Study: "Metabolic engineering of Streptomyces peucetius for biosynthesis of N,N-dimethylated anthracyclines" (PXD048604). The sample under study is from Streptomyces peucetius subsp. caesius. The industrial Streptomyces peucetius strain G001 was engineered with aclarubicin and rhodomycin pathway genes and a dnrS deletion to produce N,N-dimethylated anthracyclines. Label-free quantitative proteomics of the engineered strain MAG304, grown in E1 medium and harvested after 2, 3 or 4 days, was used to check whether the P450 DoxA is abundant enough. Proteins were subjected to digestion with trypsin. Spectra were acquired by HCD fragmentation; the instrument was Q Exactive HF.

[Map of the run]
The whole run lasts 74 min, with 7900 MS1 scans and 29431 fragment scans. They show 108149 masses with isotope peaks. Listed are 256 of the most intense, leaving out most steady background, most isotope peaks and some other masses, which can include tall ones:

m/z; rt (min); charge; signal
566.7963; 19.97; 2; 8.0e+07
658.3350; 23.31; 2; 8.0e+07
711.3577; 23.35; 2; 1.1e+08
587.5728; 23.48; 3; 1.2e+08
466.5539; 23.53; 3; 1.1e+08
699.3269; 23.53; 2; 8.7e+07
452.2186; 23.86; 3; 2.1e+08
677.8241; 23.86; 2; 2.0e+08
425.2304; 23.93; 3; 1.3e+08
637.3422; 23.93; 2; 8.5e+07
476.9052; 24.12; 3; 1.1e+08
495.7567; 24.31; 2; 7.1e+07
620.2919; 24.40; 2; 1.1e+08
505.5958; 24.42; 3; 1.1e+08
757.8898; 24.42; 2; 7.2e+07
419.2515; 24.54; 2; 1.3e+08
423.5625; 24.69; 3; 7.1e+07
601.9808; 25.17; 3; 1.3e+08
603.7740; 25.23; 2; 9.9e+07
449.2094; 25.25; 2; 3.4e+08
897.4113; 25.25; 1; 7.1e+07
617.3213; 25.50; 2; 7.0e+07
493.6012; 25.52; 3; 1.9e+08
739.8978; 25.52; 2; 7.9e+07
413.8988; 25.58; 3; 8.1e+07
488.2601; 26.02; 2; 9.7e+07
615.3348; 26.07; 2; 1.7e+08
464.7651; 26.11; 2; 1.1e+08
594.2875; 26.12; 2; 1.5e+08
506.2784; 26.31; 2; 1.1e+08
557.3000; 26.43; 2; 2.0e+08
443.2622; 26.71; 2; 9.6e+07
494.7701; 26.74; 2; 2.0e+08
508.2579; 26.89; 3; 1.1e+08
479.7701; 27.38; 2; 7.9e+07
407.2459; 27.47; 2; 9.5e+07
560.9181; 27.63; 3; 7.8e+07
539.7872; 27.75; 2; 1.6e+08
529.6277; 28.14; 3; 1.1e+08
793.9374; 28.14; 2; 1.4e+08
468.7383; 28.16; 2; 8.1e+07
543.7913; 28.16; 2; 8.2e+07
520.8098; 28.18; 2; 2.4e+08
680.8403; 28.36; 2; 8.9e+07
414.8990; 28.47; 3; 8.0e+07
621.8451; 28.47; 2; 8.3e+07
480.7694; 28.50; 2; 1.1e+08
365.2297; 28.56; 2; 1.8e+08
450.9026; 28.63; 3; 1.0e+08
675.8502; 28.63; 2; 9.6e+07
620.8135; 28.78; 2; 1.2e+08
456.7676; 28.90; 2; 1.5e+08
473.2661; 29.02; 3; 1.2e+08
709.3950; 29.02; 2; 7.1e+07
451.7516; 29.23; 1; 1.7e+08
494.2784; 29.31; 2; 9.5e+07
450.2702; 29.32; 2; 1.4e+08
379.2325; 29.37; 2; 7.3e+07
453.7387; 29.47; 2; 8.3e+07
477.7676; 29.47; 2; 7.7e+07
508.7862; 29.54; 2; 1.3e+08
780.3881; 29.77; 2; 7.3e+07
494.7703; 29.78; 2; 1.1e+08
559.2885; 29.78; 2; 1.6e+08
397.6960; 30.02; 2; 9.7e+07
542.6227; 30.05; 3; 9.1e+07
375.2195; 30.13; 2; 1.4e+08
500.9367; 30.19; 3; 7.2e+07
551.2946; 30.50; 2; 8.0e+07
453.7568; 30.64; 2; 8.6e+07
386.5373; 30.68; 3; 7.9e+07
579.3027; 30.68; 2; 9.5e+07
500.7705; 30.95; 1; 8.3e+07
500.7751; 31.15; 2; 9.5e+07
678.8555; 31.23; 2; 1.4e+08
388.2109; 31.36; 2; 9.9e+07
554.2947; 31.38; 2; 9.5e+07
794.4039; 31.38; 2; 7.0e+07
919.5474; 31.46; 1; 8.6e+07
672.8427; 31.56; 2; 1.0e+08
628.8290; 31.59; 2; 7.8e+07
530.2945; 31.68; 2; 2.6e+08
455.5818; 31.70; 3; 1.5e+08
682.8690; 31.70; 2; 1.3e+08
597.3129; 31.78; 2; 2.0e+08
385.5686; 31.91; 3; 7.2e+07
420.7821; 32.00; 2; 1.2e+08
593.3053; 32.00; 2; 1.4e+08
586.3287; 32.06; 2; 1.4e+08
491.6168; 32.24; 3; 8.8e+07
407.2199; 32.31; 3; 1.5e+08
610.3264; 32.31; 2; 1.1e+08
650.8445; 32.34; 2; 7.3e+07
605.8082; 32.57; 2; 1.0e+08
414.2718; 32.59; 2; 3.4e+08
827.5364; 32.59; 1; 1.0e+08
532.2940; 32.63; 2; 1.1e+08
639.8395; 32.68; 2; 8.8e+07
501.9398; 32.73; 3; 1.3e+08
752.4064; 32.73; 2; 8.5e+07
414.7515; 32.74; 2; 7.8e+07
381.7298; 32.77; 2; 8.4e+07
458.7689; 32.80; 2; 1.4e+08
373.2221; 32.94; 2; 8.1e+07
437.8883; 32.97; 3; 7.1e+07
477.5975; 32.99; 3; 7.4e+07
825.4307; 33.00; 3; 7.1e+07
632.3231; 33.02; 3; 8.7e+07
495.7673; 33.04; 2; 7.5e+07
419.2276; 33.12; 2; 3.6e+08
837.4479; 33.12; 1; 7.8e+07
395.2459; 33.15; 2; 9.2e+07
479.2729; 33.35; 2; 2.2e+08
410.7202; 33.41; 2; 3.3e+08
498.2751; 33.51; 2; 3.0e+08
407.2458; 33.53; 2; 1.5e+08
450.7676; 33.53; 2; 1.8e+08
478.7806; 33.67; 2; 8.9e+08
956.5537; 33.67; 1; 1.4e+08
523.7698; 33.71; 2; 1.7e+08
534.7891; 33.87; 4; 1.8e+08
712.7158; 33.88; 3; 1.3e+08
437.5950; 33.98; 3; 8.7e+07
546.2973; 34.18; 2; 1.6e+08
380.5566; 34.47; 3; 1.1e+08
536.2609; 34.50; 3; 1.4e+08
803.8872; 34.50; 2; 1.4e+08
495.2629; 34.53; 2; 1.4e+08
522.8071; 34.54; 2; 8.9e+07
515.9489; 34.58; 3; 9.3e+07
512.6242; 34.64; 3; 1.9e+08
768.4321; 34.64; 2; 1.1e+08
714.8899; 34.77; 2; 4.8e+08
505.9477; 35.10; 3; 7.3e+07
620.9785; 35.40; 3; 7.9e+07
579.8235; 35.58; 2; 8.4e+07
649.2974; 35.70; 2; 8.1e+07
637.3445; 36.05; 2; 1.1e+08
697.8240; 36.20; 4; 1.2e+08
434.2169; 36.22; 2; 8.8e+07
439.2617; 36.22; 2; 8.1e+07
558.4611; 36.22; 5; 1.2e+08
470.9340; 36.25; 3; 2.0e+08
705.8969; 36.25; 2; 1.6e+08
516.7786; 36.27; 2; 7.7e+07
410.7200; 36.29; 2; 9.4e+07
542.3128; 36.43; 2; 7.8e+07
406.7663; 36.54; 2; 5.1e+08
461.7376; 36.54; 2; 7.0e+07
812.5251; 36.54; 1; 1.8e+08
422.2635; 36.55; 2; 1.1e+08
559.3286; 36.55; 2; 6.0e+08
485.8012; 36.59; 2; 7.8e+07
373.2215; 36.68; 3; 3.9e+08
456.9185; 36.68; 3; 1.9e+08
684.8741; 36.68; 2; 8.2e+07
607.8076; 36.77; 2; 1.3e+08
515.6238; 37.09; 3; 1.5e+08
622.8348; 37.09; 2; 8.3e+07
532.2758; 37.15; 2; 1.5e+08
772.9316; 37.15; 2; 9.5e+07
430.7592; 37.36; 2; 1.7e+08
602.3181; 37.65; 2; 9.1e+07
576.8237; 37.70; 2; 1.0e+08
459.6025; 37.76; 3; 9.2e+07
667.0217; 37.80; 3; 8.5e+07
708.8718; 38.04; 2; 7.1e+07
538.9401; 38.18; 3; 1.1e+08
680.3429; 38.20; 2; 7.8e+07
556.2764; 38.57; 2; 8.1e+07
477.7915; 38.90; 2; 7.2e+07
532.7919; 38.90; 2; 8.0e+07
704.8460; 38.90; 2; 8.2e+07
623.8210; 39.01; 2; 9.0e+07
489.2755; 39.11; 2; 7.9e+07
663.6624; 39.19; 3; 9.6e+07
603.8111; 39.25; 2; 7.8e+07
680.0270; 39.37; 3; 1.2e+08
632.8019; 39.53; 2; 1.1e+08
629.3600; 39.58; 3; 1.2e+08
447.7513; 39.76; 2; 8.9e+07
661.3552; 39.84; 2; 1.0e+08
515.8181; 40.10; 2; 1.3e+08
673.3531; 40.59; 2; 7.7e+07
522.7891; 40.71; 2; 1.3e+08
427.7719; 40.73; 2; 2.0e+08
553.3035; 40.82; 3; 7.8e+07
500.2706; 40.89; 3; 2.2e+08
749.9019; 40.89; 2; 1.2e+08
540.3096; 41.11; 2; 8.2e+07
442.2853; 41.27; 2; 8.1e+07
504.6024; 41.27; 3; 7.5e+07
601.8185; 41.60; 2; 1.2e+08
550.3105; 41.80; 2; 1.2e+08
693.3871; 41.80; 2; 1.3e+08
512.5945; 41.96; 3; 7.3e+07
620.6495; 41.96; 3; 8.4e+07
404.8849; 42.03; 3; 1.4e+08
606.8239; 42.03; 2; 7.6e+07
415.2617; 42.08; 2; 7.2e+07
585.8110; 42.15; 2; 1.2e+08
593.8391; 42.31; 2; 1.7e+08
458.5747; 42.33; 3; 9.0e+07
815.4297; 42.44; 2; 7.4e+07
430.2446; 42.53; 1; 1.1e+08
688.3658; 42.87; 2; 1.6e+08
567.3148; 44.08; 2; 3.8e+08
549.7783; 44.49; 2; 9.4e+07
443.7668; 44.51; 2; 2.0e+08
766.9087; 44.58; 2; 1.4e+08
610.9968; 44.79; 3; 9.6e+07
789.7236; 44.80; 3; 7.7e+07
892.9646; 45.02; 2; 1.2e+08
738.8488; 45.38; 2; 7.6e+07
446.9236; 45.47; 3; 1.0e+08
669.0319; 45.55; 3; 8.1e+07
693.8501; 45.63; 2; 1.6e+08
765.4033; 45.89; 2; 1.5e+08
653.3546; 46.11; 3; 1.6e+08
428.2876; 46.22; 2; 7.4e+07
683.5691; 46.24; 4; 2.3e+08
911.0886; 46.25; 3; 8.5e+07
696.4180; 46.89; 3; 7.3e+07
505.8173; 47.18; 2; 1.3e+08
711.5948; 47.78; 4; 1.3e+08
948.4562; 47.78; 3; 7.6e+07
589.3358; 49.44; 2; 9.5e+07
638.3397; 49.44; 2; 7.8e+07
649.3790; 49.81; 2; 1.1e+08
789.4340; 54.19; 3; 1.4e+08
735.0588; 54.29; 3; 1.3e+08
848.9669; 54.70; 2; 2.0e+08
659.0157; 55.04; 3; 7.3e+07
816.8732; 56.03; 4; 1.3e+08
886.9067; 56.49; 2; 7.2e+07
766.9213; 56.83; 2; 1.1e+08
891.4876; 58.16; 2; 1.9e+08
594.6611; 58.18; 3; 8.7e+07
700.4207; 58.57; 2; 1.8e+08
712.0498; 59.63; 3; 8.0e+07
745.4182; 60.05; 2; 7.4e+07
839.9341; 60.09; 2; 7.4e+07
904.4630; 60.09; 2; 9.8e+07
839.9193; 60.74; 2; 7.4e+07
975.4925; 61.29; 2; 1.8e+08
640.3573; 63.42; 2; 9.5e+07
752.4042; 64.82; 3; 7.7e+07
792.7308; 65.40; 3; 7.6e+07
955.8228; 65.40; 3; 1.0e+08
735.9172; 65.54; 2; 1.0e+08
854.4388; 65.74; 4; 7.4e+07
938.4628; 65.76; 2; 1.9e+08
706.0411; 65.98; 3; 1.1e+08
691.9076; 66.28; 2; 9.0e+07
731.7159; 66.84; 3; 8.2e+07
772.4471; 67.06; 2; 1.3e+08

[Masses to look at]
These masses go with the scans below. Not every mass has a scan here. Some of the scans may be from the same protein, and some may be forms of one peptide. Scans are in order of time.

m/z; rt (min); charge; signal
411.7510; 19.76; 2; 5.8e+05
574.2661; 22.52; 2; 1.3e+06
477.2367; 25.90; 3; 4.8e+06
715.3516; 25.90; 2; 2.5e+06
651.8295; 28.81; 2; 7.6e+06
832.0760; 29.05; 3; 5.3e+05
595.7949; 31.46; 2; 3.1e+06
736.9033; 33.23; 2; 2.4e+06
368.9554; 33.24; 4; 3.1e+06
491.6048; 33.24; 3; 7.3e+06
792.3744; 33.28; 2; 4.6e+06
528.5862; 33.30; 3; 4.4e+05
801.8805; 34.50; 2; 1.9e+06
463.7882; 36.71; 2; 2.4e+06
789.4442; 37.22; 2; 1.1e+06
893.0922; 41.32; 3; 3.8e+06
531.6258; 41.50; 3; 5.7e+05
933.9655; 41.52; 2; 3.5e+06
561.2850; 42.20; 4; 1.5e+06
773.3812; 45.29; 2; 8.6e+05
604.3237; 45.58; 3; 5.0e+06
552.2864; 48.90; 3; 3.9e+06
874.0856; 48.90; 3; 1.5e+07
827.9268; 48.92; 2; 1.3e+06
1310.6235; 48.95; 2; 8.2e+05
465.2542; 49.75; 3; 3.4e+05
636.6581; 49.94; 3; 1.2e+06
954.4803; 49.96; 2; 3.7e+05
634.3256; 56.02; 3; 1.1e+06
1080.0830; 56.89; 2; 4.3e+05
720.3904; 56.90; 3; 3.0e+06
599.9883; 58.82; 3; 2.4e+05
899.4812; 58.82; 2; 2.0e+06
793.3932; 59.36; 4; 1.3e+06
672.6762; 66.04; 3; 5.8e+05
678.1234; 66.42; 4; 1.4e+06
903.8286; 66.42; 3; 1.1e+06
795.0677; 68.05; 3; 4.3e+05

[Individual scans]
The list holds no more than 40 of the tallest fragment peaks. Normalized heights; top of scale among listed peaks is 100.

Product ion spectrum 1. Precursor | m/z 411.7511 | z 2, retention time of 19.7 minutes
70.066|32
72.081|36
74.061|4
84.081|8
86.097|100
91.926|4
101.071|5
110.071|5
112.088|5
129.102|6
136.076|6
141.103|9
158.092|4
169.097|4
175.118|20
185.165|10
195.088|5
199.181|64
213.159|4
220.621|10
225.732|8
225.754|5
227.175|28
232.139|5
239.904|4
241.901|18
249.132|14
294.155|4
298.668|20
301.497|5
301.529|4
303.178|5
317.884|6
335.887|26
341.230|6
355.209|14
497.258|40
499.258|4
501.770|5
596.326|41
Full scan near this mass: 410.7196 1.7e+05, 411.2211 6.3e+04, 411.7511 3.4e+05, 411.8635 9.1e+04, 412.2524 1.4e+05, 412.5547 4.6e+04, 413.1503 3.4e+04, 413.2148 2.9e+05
First choice: LLVGHQR (good)
Protein: Prolyl oligopeptidase family serine peptidase (OGH68_19880, A0ABY6I915)
Labelled peaks: 72.081 [immonium V]; 86.097 [immonium L/I]; 101.071 [immonium Q]; 110.071 [immonium H]; 112.088 [immonium R-NH3]; 158.092 [y1-NH3]; 175.118 [y1]; 185.165 [int LV-CO]; 195.088 [int GH]; 199.181 [a2]; 213.159 [int LV]; 227.175 [b2]; 249.132 [y4²⁺]; 294.155 [int VGH]; 298.668 [y5²⁺]; 303.178 [y2]; 355.209 [y6²⁺]; 497.258 [y4]; 596.326 [y5]

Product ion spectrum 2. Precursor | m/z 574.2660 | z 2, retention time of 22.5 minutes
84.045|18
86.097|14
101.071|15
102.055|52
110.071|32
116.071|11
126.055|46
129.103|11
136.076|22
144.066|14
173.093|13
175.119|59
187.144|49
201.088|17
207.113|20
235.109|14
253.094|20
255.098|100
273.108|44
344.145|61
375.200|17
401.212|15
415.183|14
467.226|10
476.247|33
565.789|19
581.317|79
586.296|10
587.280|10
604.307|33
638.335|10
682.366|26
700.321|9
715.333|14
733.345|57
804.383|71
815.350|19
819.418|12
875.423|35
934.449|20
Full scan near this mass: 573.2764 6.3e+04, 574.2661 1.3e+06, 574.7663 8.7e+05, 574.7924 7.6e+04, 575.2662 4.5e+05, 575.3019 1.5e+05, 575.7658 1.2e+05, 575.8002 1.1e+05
First choice: (ac)-TEAAEQTAER (firm)
Protein: Response regulator transcription factor (OGH68_22270, A0ABY6IDJ7)
Labelled peaks: 84.045 [immonium E-H2O]; 101.071 [immonium Q]; 102.055 [immonium E]; 116.071 [a1]; 144.066 [b1]; 173.093 [int TA]; 175.119 [y1]; 201.088 [int EA]; 255.098 [b2-H2O]; 273.108 [b2]; 344.145 [b3]; 375.200 [y3]; 415.183 [b4]; 476.247 [y4]; 586.296 [y5-H2O]; 587.280 [y5-NH3]; 604.307 [y5]; 715.333 [y6-H2O]; 733.345 [y6]; 804.383 [y7]; 875.423 [y8]

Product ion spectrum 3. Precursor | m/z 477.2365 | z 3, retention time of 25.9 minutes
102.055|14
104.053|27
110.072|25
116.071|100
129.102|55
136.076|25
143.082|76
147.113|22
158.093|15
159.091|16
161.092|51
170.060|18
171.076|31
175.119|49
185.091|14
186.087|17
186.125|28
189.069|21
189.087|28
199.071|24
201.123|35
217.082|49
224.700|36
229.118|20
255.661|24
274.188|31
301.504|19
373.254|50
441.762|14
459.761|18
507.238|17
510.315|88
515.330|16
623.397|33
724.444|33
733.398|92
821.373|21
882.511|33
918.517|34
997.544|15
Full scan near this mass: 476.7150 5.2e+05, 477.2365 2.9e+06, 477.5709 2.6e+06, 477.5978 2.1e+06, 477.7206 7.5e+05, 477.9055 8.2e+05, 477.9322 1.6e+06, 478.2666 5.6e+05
First choice: STDEDGTTIHVVR (firm)
Protein: Prolyl oligopeptidase family serine peptidase (OGH68_19880, A0ABY6I915)
Labelled peaks: 102.055 [immonium E]; 110.072 [immonium H]; 158.093 [y1-NH3]; 161.092 [a2]; 171.076 [b2-H2O]; 175.119 [y1]; 189.087 [b2]; 255.661 [y4²⁺]; 274.188 [y2]; 373.254 [y3]; 441.762 [y8²⁺]; 510.315 [y4]; 623.397 [y5]; 724.444 [y6]; 882.511 [y8]; 997.544 [y9]

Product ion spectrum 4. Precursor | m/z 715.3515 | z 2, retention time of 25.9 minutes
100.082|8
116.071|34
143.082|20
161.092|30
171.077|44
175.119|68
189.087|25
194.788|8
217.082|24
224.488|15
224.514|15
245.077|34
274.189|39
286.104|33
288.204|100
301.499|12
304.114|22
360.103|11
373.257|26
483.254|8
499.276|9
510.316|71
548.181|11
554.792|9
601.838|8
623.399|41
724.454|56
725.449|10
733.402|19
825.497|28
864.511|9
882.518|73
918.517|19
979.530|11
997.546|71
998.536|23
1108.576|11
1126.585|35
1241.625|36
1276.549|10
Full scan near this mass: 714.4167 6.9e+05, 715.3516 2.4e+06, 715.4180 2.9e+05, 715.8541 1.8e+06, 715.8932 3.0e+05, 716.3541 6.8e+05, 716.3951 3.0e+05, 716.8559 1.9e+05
Same neutral mass as scan 3, at another charge and at about the same time. Shared peaks include that scan's y1, y2, y3, y4, y5, y6, y8 and y9.
First choice: STDEDGTTIHVVR (firm)
Protein: Prolyl oligopeptidase family serine peptidase (OGH68_19880, A0ABY6I915)
Labelled peaks: 161.092 [a2]; 171.077 [b2-H2O]; 175.119 [y1]; 189.087 [b2]; 217.082 [int TD]; 245.077 [int DE]; 274.189 [y2]; 286.104 [b3-H2O]; 304.114 [b3]; 360.103 [int DED]; 373.257 [y3]; 499.276 [y9²⁺]; 510.316 [y4]; 548.181 [b5]; 554.792 [y10-H2O²⁺]; 623.399 [y5]; 724.454 [y6]; 825.497 [y7]; 864.511 [y8-H2O]; 882.518 [y8]; 979.530 [y9-H2O]; 997.546 [y9]; 1108.576 [y10-H2O]; 1126.585 [y10]; 1241.625 [y11]

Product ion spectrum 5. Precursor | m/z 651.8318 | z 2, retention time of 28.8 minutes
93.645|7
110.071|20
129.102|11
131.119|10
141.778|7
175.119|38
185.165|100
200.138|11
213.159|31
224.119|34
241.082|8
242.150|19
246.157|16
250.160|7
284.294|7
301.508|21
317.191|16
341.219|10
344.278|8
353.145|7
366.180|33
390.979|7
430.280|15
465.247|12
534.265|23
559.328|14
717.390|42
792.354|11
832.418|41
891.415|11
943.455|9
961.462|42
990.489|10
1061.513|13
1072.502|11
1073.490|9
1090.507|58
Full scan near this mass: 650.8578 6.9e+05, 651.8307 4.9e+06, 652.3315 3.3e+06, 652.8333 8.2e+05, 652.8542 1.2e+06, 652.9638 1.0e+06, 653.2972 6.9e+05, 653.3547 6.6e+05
First choice: LVEEDGTEIAAR (firm)
Labelled peaks: 175.119 [y1]; 185.165 [a2]; 213.159 [b2]; 246.157 [y2]; 317.191 [y3]; 430.280 [y4]; 559.328 [y5]; 717.390 [y7]; 832.418 [y8]; 943.455 [y9-H2O]; 961.462 [y9]; 1072.502 [y10-H2O]; 1073.490 [y10-NH3]; 1090.507 [y10]

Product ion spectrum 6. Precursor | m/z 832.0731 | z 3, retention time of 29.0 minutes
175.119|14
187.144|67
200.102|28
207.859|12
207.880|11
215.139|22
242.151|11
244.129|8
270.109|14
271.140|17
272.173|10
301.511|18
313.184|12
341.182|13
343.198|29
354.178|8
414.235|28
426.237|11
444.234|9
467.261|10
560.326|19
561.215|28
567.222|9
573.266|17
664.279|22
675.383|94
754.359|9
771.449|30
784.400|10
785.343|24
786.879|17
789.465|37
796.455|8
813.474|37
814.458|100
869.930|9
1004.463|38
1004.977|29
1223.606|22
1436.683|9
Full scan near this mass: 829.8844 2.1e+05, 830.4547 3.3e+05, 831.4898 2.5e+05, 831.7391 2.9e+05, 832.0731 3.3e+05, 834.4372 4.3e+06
First choice: not identified

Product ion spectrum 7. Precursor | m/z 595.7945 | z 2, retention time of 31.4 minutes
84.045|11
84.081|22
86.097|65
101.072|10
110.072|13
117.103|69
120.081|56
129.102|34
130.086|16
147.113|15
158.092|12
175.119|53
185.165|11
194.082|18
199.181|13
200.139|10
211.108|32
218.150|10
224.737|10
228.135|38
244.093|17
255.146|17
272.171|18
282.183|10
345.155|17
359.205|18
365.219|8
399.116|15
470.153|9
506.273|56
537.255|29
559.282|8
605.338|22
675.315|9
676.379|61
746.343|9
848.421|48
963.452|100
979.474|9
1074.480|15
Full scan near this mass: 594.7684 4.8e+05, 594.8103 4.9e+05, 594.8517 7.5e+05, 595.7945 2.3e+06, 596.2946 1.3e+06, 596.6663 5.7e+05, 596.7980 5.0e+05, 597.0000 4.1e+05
First choice: VQDGDAVFSPR (firm)
Protein: Response regulator transcription factor (OGH68_22270, A0ABY6IDJ7)
Labelled peaks: 84.045 [immonium Q-NH3]; 101.072 [immonium Q]; 120.081 [immonium F]; 158.092 [y1-NH3]; 175.119 [y1]; 200.139 [a2]; 211.108 [b2-NH3]; 228.135 [b2]; 244.093 [int QD]; 255.146 [y2-NH3]; 272.171 [y2]; 359.205 [y3]; 506.273 [y4]; 537.255 [y10-H2O²⁺]; 605.338 [y5]; 676.379 [y6]; 848.421 [y8]; 963.452 [y9]; 1074.480 [y10-NH3]

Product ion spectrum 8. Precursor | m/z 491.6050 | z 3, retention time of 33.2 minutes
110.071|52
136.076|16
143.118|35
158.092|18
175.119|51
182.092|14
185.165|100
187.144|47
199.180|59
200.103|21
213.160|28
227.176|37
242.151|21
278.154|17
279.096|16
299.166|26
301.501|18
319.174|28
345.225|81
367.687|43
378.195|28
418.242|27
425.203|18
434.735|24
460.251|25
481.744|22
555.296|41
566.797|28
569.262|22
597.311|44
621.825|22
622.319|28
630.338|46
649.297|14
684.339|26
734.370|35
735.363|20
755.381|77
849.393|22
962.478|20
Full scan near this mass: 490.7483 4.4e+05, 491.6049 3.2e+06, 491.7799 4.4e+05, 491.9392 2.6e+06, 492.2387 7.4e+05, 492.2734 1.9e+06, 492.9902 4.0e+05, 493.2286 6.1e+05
First choice: VLQAVLDHHDGLR (firm)
Labelled peaks: 110.071 [immonium H]; 158.092 [y1-NH3]; 175.119 [y1]; 185.165 [a2]; 200.103 [int QA]; 213.160 [b2]; 242.151 [int LQ]; 345.225 [y3]; 367.687 [y6²⁺]; 425.203 [y7²⁺]; 460.251 [y4]; 481.744 [y8²⁺]; 566.797 [y10²⁺]; 597.311 [y5]; 621.825 [y11-H2O²⁺]; 622.319 [y11-NH3²⁺]; 734.370 [y6]; 849.393 [y7]; 962.478 [y8]

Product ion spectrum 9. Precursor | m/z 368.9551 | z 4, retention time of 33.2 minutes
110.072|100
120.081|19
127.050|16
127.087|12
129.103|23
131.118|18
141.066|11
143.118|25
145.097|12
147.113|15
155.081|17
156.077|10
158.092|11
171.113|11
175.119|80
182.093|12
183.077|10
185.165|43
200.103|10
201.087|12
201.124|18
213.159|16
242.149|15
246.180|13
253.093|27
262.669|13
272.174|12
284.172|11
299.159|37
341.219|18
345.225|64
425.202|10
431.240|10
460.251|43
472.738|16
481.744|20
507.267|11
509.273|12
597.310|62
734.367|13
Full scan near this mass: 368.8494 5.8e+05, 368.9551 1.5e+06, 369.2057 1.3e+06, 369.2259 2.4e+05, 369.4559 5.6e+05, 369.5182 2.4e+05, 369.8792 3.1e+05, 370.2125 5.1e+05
The same neutral mass as scan 8, in a different charge state and at about the same time. Shared peaks include scan 8's b2, y1, y3, y4, y5, y6, y7²⁺ and y8²⁺.
First choice: VLQAVLDHHDGLR (firm)
Labelled peaks: 110.072 [immonium H]; 143.118 [int AV-CO]; 158.092 [y1-NH3]; 171.113 [int AV]; 175.119 [y1]; 185.165 [a2]; 200.103 [int QA]; 213.159 [b2]; 242.149 [int LQ]; 253.093 [int DH]; 299.159 [y5²⁺]; 341.219 [b3]; 345.225 [y3]; 425.202 [y7²⁺]; 460.251 [y4]; 472.738 [y8-H2O²⁺]; 481.744 [y8²⁺]; 597.310 [y5]; 734.367 [y6]

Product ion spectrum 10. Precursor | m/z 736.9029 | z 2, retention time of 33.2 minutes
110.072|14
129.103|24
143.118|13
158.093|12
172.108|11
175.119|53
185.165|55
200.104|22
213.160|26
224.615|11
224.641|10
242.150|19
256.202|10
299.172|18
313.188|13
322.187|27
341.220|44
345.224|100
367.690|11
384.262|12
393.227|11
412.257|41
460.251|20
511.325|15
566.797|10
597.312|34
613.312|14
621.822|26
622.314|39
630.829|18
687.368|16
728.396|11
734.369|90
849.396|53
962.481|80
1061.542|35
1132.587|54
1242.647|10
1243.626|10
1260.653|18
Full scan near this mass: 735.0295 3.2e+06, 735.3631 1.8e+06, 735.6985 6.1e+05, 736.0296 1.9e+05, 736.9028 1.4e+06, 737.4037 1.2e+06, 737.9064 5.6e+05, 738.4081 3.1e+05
Same neutral mass as scan 9, at another charge and at about the same time. The peaks in common include scan 9's b2, b3, y1, y3, y4, y5 and y6.
First choice: VLQAVLDHHDGLR (firm)
Labelled peaks: 110.072 [immonium H]; 158.093 [y1-NH3]; 172.108 [int QA-CO]; 175.119 [y1]; 185.165 [a2]; 200.104 [int QA]; 213.160 [b2]; 242.150 [int LQ]; 299.172 [int QAV]; 313.188 [int LQA]; 341.220 [b3]; 345.224 [y3]; 367.690 [y6²⁺]; 384.262 [a4]; 412.257 [b4]; 460.251 [y4]; 511.325 [b5]; 566.797 [y10²⁺]; 597.312 [y5]; 621.822 [y11-H2O²⁺]; 622.314 [y11-NH3²⁺]; 630.829 [y11²⁺]; 687.368 [y12²⁺]; 728.396 [parent-NH3²⁺]; 734.369 [y6]; 849.396 [y7]; 962.481 [y8]; 1061.542 [y9]; 1132.587 [y10]; 1242.647 [y11-H2O]; 1243.626 [y11-NH3]; 1260.653 [y11]

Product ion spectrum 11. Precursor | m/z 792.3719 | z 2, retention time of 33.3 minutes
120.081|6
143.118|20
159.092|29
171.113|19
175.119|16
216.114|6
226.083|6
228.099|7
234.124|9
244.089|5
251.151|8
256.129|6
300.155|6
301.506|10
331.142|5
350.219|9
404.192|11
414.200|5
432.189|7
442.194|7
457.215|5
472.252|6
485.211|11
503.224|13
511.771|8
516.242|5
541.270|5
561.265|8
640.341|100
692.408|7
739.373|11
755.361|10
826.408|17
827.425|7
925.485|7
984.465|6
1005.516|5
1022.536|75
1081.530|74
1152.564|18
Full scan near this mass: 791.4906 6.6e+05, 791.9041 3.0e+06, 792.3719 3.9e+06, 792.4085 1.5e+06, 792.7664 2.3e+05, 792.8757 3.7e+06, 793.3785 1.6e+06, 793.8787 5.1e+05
First choice: TSGWAPSAADPAPAER (good)
Labelled peaks: 159.092 [immonium W]; 175.119 [y1]; 228.099 [b3-H2O]; 256.129 [int APS]; 331.142 [int SGW]; 404.192 [a4]; 432.189 [b4]; 442.194 [int PSAAD]; 472.252 [y4]; 485.211 [b5-H2O]; 503.224 [b5]; 541.270 [y11²⁺]; 640.341 [y6]; 755.361 [y7]; 826.408 [y8]; 984.465 [y10]; 1081.530 [y11]; 1152.564 [y12]

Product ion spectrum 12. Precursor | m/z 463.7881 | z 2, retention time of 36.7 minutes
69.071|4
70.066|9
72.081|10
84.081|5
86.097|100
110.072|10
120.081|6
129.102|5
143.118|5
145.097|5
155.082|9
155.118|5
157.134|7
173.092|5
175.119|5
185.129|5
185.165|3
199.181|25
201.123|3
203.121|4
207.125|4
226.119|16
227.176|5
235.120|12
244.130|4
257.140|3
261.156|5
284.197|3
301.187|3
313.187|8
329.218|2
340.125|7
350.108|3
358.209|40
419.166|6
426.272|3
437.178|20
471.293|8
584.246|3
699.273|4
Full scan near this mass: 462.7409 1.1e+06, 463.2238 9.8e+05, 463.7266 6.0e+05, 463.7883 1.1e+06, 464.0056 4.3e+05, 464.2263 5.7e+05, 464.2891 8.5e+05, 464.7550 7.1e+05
First choice: unidentified

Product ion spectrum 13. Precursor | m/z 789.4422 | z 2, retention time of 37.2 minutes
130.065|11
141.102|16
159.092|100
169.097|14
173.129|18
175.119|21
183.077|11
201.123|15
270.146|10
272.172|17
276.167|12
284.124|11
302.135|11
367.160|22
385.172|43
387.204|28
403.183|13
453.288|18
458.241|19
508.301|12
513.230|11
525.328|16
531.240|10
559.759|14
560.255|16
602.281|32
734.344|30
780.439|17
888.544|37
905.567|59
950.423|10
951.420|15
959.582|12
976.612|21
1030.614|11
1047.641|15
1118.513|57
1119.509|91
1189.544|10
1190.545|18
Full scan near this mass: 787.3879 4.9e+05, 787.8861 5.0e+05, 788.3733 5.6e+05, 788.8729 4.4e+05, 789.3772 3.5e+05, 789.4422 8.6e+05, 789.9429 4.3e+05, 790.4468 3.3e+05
First choice: (ac)-SATTQAAPIAVPRPR (firm)
Labelled peaks: 141.102 [int AP-CO]; 169.097 [int AP]; 175.119 [y1]; 183.077 [b2-H2O]; 272.172 [y2]; 284.124 [b3-H2O]; 302.135 [b3]; 385.172 [b4-H2O]; 403.183 [b4]; 453.288 [y8²⁺]; 508.301 [y4-NH3]; 513.230 [b5-H2O]; 525.328 [y4]; 531.240 [b5]; 602.281 [b6]; 780.439 [parent-H2O²⁺]; 888.544 [y8-NH3]; 905.567 [y8]; 959.582 [y9-NH3]; 976.612 [y9]; 1030.614 [y10-NH3]; 1047.641 [y10]

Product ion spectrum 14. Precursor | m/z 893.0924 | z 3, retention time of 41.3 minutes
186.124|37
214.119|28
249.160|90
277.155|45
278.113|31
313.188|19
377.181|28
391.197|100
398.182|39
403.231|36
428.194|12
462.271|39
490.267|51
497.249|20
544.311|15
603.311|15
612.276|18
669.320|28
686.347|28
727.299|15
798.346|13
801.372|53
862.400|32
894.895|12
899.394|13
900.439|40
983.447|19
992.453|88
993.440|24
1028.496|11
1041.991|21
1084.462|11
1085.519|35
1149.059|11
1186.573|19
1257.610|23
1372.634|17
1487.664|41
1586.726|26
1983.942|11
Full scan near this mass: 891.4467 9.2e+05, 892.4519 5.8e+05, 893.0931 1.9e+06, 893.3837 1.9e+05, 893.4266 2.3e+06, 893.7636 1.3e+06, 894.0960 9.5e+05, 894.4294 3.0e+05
First choice: LYNVVPYH(cam)VDDATGQVDMAEVER (speculative) or LYNVVPYHVD(cam)DATGQVDMAEVER (speculative)
Labelled peaks (best match): 249.160 [a2]; 277.155 [b2]; 313.188 [int NVV]; 377.181 [int YNV]; 391.197 [b3]; 403.231 [y3]; 462.271 [a4]; 490.267 [b4]; 603.311 [y5]; 801.372 [b14²⁺]; 1257.610 [b10]; 1372.634 [b11]

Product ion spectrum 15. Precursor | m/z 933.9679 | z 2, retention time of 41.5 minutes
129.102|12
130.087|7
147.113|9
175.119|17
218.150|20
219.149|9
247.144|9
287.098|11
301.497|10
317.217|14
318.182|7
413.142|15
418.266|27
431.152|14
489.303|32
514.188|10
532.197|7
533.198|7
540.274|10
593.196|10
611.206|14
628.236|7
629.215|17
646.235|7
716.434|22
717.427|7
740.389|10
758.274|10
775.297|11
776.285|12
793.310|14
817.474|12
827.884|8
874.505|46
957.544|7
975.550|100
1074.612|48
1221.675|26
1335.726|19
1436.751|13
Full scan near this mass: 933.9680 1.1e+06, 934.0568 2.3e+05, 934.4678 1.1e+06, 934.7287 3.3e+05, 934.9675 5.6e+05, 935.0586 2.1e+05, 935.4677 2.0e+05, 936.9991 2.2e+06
First choice: SGGGGDTNFVTGTGGIATVAK (firm)
Labelled peaks: 129.102 [y1-H2O]; 130.087 [y1-NH3]; 147.113 [y1]; 218.150 [y2]; 219.149 [int FV-CO]; 247.144 [int FV]; 287.098 [int GGGD]; 317.217 [y3]; 413.142 [b6-H2O]; 418.266 [y4]; 431.152 [b6]; 489.303 [y5]; 514.188 [b7-H2O]; 532.197 [b7]; 628.236 [b8-H2O]; 629.215 [b8-NH3]; 646.235 [b8]; 716.434 [y8]; 775.297 [b9-H2O]; 776.285 [b9-NH3]; 793.310 [b9]; 817.474 [y9]; 874.505 [y10]; 957.544 [y11-H2O]; 975.550 [y11]; 1074.612 [y12]; 1221.675 [y13]; 1335.726 [y14]

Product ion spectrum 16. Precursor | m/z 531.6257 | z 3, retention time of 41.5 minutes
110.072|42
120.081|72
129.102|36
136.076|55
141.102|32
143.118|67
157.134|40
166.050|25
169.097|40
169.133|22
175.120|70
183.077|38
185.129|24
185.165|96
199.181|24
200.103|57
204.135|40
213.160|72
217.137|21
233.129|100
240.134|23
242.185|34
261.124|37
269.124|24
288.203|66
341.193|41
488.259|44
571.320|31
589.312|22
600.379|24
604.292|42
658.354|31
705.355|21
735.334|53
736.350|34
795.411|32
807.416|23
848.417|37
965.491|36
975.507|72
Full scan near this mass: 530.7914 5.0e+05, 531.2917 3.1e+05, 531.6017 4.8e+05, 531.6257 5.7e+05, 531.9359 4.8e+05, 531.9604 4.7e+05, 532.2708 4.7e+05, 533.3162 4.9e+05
First choice: LAQAMLAVHSPDALR (good)
Protein: Holliday junction branch migration complex subunit RuvA (ruvA, A0ABY6I2A4)
Labelled peaks: 110.072 [immonium H]; 157.134 [a2]; 175.120 [y1]; 185.129 [b2]; 288.203 [y2]; 571.320 [y5]; 658.354 [y6]; 795.411 [y7]

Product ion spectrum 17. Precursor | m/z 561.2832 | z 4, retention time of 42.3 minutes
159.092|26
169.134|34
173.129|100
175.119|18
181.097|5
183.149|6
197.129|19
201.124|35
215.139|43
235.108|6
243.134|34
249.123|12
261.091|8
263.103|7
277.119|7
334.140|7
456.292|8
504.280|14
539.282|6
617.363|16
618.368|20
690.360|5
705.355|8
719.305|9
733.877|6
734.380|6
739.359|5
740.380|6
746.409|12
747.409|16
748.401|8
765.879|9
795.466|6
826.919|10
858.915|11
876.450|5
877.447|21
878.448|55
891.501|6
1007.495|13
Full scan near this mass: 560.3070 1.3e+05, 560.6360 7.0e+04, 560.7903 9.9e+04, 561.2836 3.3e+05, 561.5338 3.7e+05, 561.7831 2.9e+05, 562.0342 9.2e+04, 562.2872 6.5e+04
First choice: SLEPVWSNM(ox)ALHRPAEFNK (tentative)
Labelled peaks: 159.092 [immonium W]; 173.129 [a2]; 201.124 [b2]; 705.355 [y6]; 733.877 [y13-CH4SO²⁺]; 734.380 [y13-CH4SO²⁺+i]; 765.879 [y13²⁺]; 826.919 [y14-CH4SO²⁺]; 858.915 [y14²⁺]

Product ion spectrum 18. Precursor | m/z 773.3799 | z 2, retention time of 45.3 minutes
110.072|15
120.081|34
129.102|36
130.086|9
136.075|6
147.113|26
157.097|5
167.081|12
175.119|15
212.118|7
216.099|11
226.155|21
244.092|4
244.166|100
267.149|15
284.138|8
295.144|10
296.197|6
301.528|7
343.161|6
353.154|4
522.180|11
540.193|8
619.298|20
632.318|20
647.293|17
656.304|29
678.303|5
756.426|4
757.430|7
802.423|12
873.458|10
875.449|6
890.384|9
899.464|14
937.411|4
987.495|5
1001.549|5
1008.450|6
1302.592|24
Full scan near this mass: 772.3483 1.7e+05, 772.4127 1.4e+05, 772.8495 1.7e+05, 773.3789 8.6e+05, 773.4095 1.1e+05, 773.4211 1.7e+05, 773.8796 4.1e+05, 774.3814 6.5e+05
First choice: FFASGHPWSGLDPK (good)
Labelled peaks: 110.072 [immonium H]; 120.081 [immonium F]; 129.102 [y1-H2O]; 130.086 [y1-NH3]; 147.113 [y1]; 216.099 [int ASG]; 226.155 [y2-H2O]; 244.166 [y2]; 267.149 [a2]; 284.138 [int PW]; 295.144 [b2]; 619.298 [a6]; 647.293 [b6]; 656.304 [int PWSGLD]; 899.464 [y8]; 1302.592 [b12]

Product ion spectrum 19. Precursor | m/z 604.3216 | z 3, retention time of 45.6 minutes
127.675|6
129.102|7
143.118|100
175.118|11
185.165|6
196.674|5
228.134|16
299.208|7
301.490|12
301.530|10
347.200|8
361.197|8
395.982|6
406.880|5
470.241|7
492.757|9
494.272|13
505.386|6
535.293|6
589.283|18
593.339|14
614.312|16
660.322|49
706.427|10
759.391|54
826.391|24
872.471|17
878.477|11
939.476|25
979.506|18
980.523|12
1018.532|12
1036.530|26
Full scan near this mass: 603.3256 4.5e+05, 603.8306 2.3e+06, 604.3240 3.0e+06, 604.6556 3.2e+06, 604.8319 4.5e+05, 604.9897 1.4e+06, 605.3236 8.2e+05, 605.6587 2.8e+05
First choice: no confident match

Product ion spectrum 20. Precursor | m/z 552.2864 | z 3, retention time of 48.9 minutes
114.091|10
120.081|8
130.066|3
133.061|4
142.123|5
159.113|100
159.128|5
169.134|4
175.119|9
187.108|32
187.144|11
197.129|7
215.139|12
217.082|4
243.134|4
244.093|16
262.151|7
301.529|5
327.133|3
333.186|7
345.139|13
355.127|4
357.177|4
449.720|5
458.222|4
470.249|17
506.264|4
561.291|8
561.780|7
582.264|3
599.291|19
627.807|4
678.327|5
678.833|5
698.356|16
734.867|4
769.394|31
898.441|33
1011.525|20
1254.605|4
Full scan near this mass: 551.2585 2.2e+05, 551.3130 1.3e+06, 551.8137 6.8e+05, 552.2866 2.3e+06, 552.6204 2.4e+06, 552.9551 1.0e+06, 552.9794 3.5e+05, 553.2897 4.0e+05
First choice: SVLTDQLEAVEHASR (firm)
Labelled peaks: 159.113 [a2]; 175.119 [y1]; 187.108 [b2]; 187.144 [int LT-CO]; 197.129 [int LT-H2O]; 215.139 [int LT]; 217.082 [int TD]; 243.134 [int LE]; 244.093 [int DQ]; 262.151 [y2]; 333.186 [y3]; 345.139 [int TDQ]; 357.177 [int DQL]; 449.720 [y8²⁺]; 458.222 [int LTDQ]; 470.249 [y4]; 506.264 [y9²⁺]; 561.291 [y10-H2O²⁺]; 561.780 [y10-NH3²⁺]; 582.264 [y5-NH3]; 599.291 [y5]; 627.807 [y11²⁺]; 678.327 [y12²⁺]; 678.833 [y12²⁺+i]; 698.356 [y6]; 734.867 [y13²⁺]; 769.394 [y7]; 898.441 [y8]; 1011.525 [y9]; 1254.605 [y11]

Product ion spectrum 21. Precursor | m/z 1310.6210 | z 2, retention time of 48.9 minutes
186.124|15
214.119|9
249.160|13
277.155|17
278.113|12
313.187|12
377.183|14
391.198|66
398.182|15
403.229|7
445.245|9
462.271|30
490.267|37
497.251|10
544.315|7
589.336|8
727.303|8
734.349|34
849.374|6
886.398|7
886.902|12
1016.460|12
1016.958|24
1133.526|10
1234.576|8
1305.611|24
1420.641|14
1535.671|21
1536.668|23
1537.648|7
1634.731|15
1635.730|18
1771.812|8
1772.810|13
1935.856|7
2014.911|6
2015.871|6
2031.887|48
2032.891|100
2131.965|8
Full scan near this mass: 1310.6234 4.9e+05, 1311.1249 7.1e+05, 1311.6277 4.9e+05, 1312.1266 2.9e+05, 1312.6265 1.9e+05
First choice: LYNVVPYHVDDATGQVDMAEVER (firm)
Labelled peaks: 186.124 [int NV-CO]; 214.119 [int NV]; 249.160 [a2]; 277.155 [b2]; 278.113 [int YN]; 313.187 [int NVV]; 377.183 [int YNV]; 391.198 [b3]; 398.182 [int PYH]; 403.229 [y3]; 462.271 [a4]; 490.267 [b4]; 497.251 [int VPYH]; 589.336 [b5]; 727.303 [int PYHVDD]; 734.349 [y6]; 849.374 [y7]; 886.398 [y16²⁺]; 886.902 [y16²⁺+i]; 1016.460 [y18²⁺]; 1016.958 [y18²⁺+i]; 1133.526 [y10]; 1234.576 [y11]; 1305.611 [y12]; 1420.641 [y13]; 1535.671 [y14]; 1536.668 [y14+i]; 1634.731 [y15]; 1635.730 [y15+i]; 1771.812 [y16]; 1772.810 [y16+i]; 2031.887 [y18]; 2032.891 [y18+i]

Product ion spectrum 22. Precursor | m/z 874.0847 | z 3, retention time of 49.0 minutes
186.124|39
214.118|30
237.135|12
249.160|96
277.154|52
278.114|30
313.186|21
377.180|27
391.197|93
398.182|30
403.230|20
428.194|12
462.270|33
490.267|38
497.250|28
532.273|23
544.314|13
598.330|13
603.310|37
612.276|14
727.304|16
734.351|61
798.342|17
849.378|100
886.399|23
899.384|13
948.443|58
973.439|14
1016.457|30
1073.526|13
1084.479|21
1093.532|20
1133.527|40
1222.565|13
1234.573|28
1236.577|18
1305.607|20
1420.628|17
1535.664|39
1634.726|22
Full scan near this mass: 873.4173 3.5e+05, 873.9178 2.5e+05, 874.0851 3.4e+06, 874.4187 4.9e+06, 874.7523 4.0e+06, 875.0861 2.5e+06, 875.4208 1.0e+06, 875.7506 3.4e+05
The same neutral mass as scan 21, in a different charge state and at about the same time. The peaks in common include scan 21's y10, y11, y12, y13, y14, y15, y16²⁺ and y18²⁺.
First choice: LYNVVPYHVDDATGQVDMAEVER (firm)
Labelled peaks: 186.124 [int NV-CO]; 214.118 [int NV]; 237.135 [int HV]; 249.160 [a2]; 277.154 [b2]; 278.114 [int YN]; 313.186 [int NVV]; 377.180 [int YNV]; 391.197 [b3]; 398.182 [int PYH]; 403.230 [y3]; 462.270 [a4]; 490.267 [b4]; 497.250 [int VPYH]; 532.273 [y4]; 603.310 [y5]; 612.276 [int PYHVD]; 727.304 [int PYHVDD]; 734.351 [y6]; 849.378 [y7]; 886.399 [y16²⁺]; 948.443 [y8]; 1016.457 [y18²⁺]; 1133.527 [y10]; 1234.573 [y11]; 1305.607 [y12]; 1420.628 [y13]; 1535.664 [y14]; 1634.726 [y15]

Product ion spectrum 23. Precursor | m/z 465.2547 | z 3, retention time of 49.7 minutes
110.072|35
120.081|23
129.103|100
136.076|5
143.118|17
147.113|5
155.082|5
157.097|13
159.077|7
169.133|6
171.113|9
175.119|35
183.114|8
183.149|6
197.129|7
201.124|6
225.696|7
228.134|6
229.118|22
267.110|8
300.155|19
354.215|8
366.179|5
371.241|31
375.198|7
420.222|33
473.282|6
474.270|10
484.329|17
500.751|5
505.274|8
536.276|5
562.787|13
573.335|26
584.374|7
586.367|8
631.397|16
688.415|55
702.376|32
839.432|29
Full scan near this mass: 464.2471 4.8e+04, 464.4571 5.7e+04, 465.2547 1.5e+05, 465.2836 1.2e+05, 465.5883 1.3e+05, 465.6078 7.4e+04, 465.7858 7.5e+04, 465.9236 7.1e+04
First choice: GVLDAVHEVVAER (firm)
Labelled peaks: 110.072 [immonium H]; 129.103 [a2]; 143.118 [int AV-CO]; 157.097 [b2]; 171.113 [int AV]; 175.119 [y1]; 201.124 [int LD-CO]; 229.118 [int LD]; 267.110 [int HE]; 300.155 [int LDA]; 366.179 [int VHE]; 375.198 [y3]; 420.222 [y7²⁺]; 474.270 [y4]; 505.274 [y9²⁺]; 562.787 [y10²⁺]; 573.335 [y5]; 702.376 [y6]; 839.432 [y7]

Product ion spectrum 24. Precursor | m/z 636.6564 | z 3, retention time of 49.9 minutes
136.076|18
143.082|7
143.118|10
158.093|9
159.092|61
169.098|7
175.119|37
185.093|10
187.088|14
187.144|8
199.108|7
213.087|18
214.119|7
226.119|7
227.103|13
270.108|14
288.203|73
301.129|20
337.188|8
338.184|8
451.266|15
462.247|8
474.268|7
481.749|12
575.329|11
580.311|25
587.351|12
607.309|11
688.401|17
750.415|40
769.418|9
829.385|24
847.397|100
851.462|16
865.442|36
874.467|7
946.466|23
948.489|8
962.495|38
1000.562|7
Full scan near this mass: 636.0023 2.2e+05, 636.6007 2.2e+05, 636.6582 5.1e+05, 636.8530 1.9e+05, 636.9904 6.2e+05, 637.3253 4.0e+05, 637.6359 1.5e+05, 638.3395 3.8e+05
First choice: GGWLNTGDKQYTLADLR (good)
Labelled peaks: 136.076 [immonium Y]; 158.093 [y1-NH3]; 159.092 [immonium W]; 175.119 [y1]; 288.203 [y2]; 301.129 [b3]; 474.268 [y4]; 481.749 [y8-NH3²⁺]; 587.351 [y5]; 688.401 [y6]; 851.462 [y7]; 962.495 [y8-NH3]
Likely also present: EFIRDADVPDGLEIYR [z=3] - 338.184 [y2]; 451.266 [y3]; 580.311 [y4]; 750.415 [y6]; 847.397 [b7]; 865.442 [y7]; 946.466 [b8]

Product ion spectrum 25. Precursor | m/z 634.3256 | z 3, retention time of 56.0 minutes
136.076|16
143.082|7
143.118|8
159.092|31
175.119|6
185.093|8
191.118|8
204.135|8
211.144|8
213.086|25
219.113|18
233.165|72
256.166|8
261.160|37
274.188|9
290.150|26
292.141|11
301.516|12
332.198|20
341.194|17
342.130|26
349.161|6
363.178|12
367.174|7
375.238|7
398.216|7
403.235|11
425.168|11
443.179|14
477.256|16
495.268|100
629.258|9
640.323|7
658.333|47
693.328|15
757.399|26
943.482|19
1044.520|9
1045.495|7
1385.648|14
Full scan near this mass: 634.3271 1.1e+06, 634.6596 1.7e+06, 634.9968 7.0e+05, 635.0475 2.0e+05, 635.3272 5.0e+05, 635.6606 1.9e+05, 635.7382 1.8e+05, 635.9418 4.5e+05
First choice: LFAALPDETWVYPGHGK (firm)
Labelled peaks: 136.076 [immonium Y]; 143.082 [int AA]; 159.092 [immonium W]; 185.093 [int PD-CO]; 191.118 [int FA-CO]; 204.135 [y2]; 211.144 [int LP]; 213.086 [int PD]; 219.113 [int FA]; 233.165 [a2]; 256.166 [int AAL]; 261.160 [b2]; 290.150 [int FAA]; 292.141 [int PGH]; 332.198 [b3]; 341.194 [y3]; 342.130 [int PDE]; 349.161 [int PGHG]; 375.238 [a4]; 398.216 [y4]; 403.235 [b4]; 443.179 [int PDET]; 495.268 [y5]; 629.258 [int PDETW]; 658.333 [y6]; 693.328 [y12²⁺]; 757.399 [y7]; 943.482 [y8]; 1044.520 [y9]; 1385.648 [y12]

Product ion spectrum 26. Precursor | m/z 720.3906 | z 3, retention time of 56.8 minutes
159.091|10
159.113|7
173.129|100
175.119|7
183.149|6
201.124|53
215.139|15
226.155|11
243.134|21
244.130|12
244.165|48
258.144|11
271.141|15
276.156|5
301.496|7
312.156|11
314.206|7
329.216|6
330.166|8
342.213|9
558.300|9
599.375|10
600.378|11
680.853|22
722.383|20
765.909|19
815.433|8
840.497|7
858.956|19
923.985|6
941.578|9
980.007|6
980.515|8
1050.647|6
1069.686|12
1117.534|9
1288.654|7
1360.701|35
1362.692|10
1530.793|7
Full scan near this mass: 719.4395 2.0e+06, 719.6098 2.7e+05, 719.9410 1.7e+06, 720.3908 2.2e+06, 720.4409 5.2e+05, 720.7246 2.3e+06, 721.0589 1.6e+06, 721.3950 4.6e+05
First choice: TVLESVGLPLTYRGDQWPK (good)
Labelled peaks: 159.091 [immonium W]; 173.129 [a2]; 201.124 [b2]; 215.139 [int LT]; 226.155 [y2-H2O]; 243.134 [int LE]; 244.130 [int SVG]; 244.165 [y2]; 271.141 [y4-NH3²⁺]; 312.156 [int LES-H2O]; 314.206 [b3]; 330.166 [int LES]; 558.300 [y4]; 680.853 [y11²⁺]; 765.909 [y13²⁺]; 815.433 [y14²⁺]; 858.956 [y15²⁺]; 980.007 [y17²⁺]; 980.515 [y17²⁺+i]; 1360.701 [y11]; 1530.793 [y13]

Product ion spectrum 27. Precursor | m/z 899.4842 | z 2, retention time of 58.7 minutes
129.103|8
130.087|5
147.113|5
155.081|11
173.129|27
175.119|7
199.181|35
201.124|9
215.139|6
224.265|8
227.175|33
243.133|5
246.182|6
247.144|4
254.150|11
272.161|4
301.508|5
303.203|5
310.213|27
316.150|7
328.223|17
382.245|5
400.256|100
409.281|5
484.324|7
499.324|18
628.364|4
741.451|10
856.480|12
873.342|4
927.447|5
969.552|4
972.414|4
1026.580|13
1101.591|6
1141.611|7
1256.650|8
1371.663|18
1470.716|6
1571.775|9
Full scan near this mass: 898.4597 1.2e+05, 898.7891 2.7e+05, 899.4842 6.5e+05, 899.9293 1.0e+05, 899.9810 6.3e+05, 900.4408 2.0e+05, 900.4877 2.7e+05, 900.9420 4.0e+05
First choice: ILTVDDDGLDLEVPGVK (firm)
Labelled peaks: 129.103 [y1-H2O]; 130.087 [y1-NH3]; 147.113 [y1]; 155.081 [int PG]; 173.129 [int TV-CO]; 199.181 [a2]; 201.124 [int TV]; 215.139 [int LT]; 227.175 [b2]; 243.133 [int LE]; 246.182 [y2]; 254.150 [int VPG]; 303.203 [y3]; 310.213 [b3-H2O]; 316.150 [int TVD]; 328.223 [b3]; 382.245 [y4-H2O]; 400.256 [y4]; 409.281 [b4-H2O]; 499.324 [y5]; 628.364 [y6]; 741.451 [y7]; 856.480 [y8]; 1026.580 [y10]; 1141.611 [y11]; 1371.663 [y13]; 1571.775 [y15]

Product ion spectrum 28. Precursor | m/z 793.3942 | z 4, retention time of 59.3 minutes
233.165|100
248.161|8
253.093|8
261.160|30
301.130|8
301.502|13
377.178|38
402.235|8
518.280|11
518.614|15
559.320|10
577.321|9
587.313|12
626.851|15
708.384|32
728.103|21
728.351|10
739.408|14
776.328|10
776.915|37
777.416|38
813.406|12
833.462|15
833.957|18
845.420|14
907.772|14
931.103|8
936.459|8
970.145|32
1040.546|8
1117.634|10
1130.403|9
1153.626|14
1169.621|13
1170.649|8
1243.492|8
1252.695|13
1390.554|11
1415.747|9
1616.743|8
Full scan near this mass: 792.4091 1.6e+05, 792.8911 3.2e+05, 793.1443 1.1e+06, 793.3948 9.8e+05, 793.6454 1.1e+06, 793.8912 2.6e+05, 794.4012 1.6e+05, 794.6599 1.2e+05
First choice: FITSGEHDMEENILHYVLARPEGAGPGTK with an M+2 precursor (firm)
Labelled peaks: 233.165 [a2]; 248.161 [y2]; 253.093 [int HD]; 261.160 [b2]; 301.130 [int HY]; 402.235 [y4]; 518.280 [y15³⁺]; 518.614 [y15³⁺+i]; 577.321 [y12²⁺]; 587.313 [y7]; 626.851 [y13²⁺]; 708.384 [y14²⁺]; 776.915 [y15²⁺]; 777.416 [y15²⁺+i]; 813.406 [y9]; 833.462 [y16²⁺]; 833.957 [y16²⁺+i]; 845.420 [y23³⁺]; 936.459 [y26³⁺]; 970.145 [y27³⁺]; 1040.546 [y11]; 1153.626 [y12]; 1252.695 [y13]; 1390.554 [b12]; 1415.747 [y14]; 1616.743 [b14]

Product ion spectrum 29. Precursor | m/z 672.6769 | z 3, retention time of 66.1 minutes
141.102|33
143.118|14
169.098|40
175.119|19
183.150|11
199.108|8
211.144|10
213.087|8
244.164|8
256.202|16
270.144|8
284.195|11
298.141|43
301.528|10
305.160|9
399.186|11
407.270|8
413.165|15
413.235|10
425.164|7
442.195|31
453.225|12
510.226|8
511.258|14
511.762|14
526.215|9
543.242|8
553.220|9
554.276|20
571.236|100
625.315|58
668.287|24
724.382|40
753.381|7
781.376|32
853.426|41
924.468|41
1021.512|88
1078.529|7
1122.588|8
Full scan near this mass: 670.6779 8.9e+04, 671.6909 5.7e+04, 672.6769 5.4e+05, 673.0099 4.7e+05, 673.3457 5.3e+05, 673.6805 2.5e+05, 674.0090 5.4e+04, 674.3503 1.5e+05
First choice: no peptide assigned

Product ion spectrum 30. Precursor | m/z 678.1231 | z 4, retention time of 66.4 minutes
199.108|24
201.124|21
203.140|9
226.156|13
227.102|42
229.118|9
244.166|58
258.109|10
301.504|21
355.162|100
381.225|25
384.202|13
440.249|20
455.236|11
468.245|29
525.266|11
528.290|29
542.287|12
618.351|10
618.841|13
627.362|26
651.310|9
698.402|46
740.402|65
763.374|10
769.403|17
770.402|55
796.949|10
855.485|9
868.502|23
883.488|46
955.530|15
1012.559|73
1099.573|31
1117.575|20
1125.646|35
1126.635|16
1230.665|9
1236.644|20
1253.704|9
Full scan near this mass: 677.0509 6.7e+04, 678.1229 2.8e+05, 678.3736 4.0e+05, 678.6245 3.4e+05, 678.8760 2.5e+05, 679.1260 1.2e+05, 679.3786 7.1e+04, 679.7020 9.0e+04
First choice: KLGNELDLFSIPEQIGSGLAVFHPK (firm)
Labelled peaks: 199.108 [int PE-CO]; 201.124 [int SI]; 226.156 [y2-H2O]; 227.102 [int PE]; 229.118 [int LD]; 244.166 [y2]; 258.109 [int EQ]; 355.162 [int PEQ]; 381.225 [y3]; 384.202 [int VFH]; 468.245 [int IPEQ]; 525.266 [b5-NH3]; 528.290 [y4]; 542.287 [b5]; 618.351 [y12-H2O²⁺]; 618.841 [y12-NH3²⁺]; 627.362 [y5]; 698.402 [y6]; 740.402 [y14²⁺]; 770.402 [b7]; 796.949 [y15²⁺]; 868.502 [y8]; 883.488 [b8]; 955.530 [y9]; 1012.559 [y10]; 1099.573 [b10-H2O]; 1117.575 [b10]; 1125.646 [y11]; 1230.665 [b11]; 1253.704 [y12]

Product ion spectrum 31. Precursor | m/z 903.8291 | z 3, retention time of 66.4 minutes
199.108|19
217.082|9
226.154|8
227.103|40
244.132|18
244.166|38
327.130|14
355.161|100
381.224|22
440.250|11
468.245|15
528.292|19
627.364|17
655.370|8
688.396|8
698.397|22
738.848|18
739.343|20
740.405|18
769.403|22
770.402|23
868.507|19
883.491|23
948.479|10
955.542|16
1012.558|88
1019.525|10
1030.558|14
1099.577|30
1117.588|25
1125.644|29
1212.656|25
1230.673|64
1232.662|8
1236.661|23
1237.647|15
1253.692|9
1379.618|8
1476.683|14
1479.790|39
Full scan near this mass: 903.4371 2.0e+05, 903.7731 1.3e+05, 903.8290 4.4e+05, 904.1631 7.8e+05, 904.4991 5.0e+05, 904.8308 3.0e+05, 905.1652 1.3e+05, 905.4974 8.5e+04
Same neutral mass as scan 30, at another charge and at about the same time. The peaks in common include that scan's y5, y6, y8, y9, y10, y11, y12 and y14²⁺.
First choice: KLGNELDLFSIPEQIGSGLAVFHPK (firm)
Labelled peaks: 199.108 [int PE-CO]; 226.154 [y2-H2O]; 227.103 [int PE]; 244.166 [y2]; 355.161 [int PEQ]; 381.224 [y3]; 468.245 [int IPEQ]; 528.292 [y4]; 627.364 [y5]; 655.370 [b6]; 698.397 [y6]; 740.405 [y14²⁺]; 770.402 [b7]; 868.507 [y8]; 883.491 [b8]; 955.542 [y9]; 1012.558 [y10]; 1019.525 [y19-NH3²⁺]; 1030.558 [b9]; 1099.577 [b10-H2O]; 1117.588 [b10]; 1125.644 [y11]; 1212.656 [b11-H2O]; 1230.673 [b11]; 1236.661 [y12-NH3]; 1253.692 [y12]; 1479.790 [y14]

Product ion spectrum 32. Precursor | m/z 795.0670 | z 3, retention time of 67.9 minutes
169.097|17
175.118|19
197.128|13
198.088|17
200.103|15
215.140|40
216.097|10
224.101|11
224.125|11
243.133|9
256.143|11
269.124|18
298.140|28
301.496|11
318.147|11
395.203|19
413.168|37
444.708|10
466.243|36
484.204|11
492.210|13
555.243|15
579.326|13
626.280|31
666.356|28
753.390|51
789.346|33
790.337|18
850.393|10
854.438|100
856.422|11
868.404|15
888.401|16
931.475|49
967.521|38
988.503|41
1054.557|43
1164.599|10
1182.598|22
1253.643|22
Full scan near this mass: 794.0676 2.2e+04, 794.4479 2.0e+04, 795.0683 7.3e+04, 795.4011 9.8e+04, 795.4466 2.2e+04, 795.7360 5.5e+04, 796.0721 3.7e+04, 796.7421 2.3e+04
First choice: ELPAEDAAAYVAQSITSSLAGYR (firm)
Protein: Putative repressor (dnrO, Q54822)
Labelled peaks: 169.097 [int PA]; 175.118 [y1]; 198.088 [int QS-H2O]; 200.103 [int AQ]; 215.140 [a2]; 216.097 [int QS]; 243.133 [b2]; 298.140 [int PAE]; 395.203 [y3]; 413.168 [int PAED]; 466.243 [y4]; 484.204 [int PAEDA]; 555.243 [int PAEDAA]; 579.326 [y5]; 666.356 [y6]; 753.390 [y7]; 850.393 [b9-H2O]; 854.438 [y8]; 868.404 [b9]; 967.521 [y9]; 1054.557 [y10]; 1164.599 [y11-H2O]; 1253.643 [y12]

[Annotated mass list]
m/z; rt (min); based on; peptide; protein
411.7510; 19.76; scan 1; LLVGHQR; Prolyl oligopeptidase family serine peptidase (A0ABY6I915)
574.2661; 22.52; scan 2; (ac)-TEAAEQTAER; Response regulator transcription factor (A0ABY6IDJ7)
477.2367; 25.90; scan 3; STDEDGTTIHVVR; Prolyl oligopeptidase family serine peptidase (A0ABY6I915)
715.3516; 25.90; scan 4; STDEDGTTIHVVR; Prolyl oligopeptidase family serine peptidase (A0ABY6I915)
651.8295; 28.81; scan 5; LVEEDGTEIAAR; -
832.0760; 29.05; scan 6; no label; -
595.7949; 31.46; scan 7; VQDGDAVFSPR; Response regulator transcription factor (A0ABY6IDJ7)
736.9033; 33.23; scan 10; VLQAVLDHHDGLR; -
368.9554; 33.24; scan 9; VLQAVLDHHDGLR; -
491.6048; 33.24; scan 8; VLQAVLDHHDGLR; -
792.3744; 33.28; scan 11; TSGWAPSAADPAPAER; -
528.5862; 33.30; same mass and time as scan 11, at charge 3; TSGWAPSAADPAPAER; -
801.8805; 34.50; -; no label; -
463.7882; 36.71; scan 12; no label; -
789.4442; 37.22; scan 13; (ac)-SATTQAAPIAVPRPR; -
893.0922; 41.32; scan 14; LYNVVPYH(cam)VDDATGQVDMAEVER (only a guess); -
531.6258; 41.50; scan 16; LAQAMLAVHSPDALR; ruvA
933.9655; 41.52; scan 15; SGGGGDTNFVTGTGGIATVAK; -
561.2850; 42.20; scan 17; SLEPVWSNM(ox)ALHRPAEFNK (uncertain); -
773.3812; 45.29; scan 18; FFASGHPWSGLDPK; -
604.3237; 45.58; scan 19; no label; -
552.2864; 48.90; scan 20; SVLTDQLEAVEHASR; -
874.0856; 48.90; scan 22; LYNVVPYHVDDATGQVDMAEVER; -
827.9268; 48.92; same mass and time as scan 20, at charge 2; SVLTDQLEAVEHASR; -
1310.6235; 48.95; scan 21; LYNVVPYHVDDATGQVDMAEVER; -
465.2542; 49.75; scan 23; GVLDAVHEVVAER; -
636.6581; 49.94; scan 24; GGWLNTGDKQYTLADLR; -
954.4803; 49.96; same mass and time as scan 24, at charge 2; GGWLNTGDKQYTLADLR; -
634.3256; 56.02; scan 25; LFAALPDETWVYPGHGK; -
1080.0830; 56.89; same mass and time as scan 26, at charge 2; TVLESVGLPLTYRGDQWPK; -
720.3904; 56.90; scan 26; TVLESVGLPLTYRGDQWPK; -
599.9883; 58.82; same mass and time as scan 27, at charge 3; ILTVDDDGLDLEVPGVK; -
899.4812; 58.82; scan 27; ILTVDDDGLDLEVPGVK; -
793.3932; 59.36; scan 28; FITSGEHDMEENILHYVLARPEGAGPGTK with an M+2 precursor; -
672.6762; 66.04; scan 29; no label; -
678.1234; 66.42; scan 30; KLGNELDLFSIPEQIGSGLAVFHPK; -
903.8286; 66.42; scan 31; KLGNELDLFSIPEQIGSGLAVFHPK; -
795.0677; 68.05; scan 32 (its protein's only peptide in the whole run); ELPAEDAAAYVAQSITSSLAGYR; dnrO (rests on one peptide)

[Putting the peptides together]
- Scans 1, 3 and 4: 2 peptides of Prolyl oligopeptidase family serine peptidase (OGH68_19880, A0ABY6I915). These scans cover residues 135-147 and 228-234 of its 607 residues.
- Scans 2 and 7: 2 peptides of Response regulator transcription factor (OGH68_22270, A0ABY6IDJ7). These scans cover residues 2-11 and 135-145 of its 229 residues.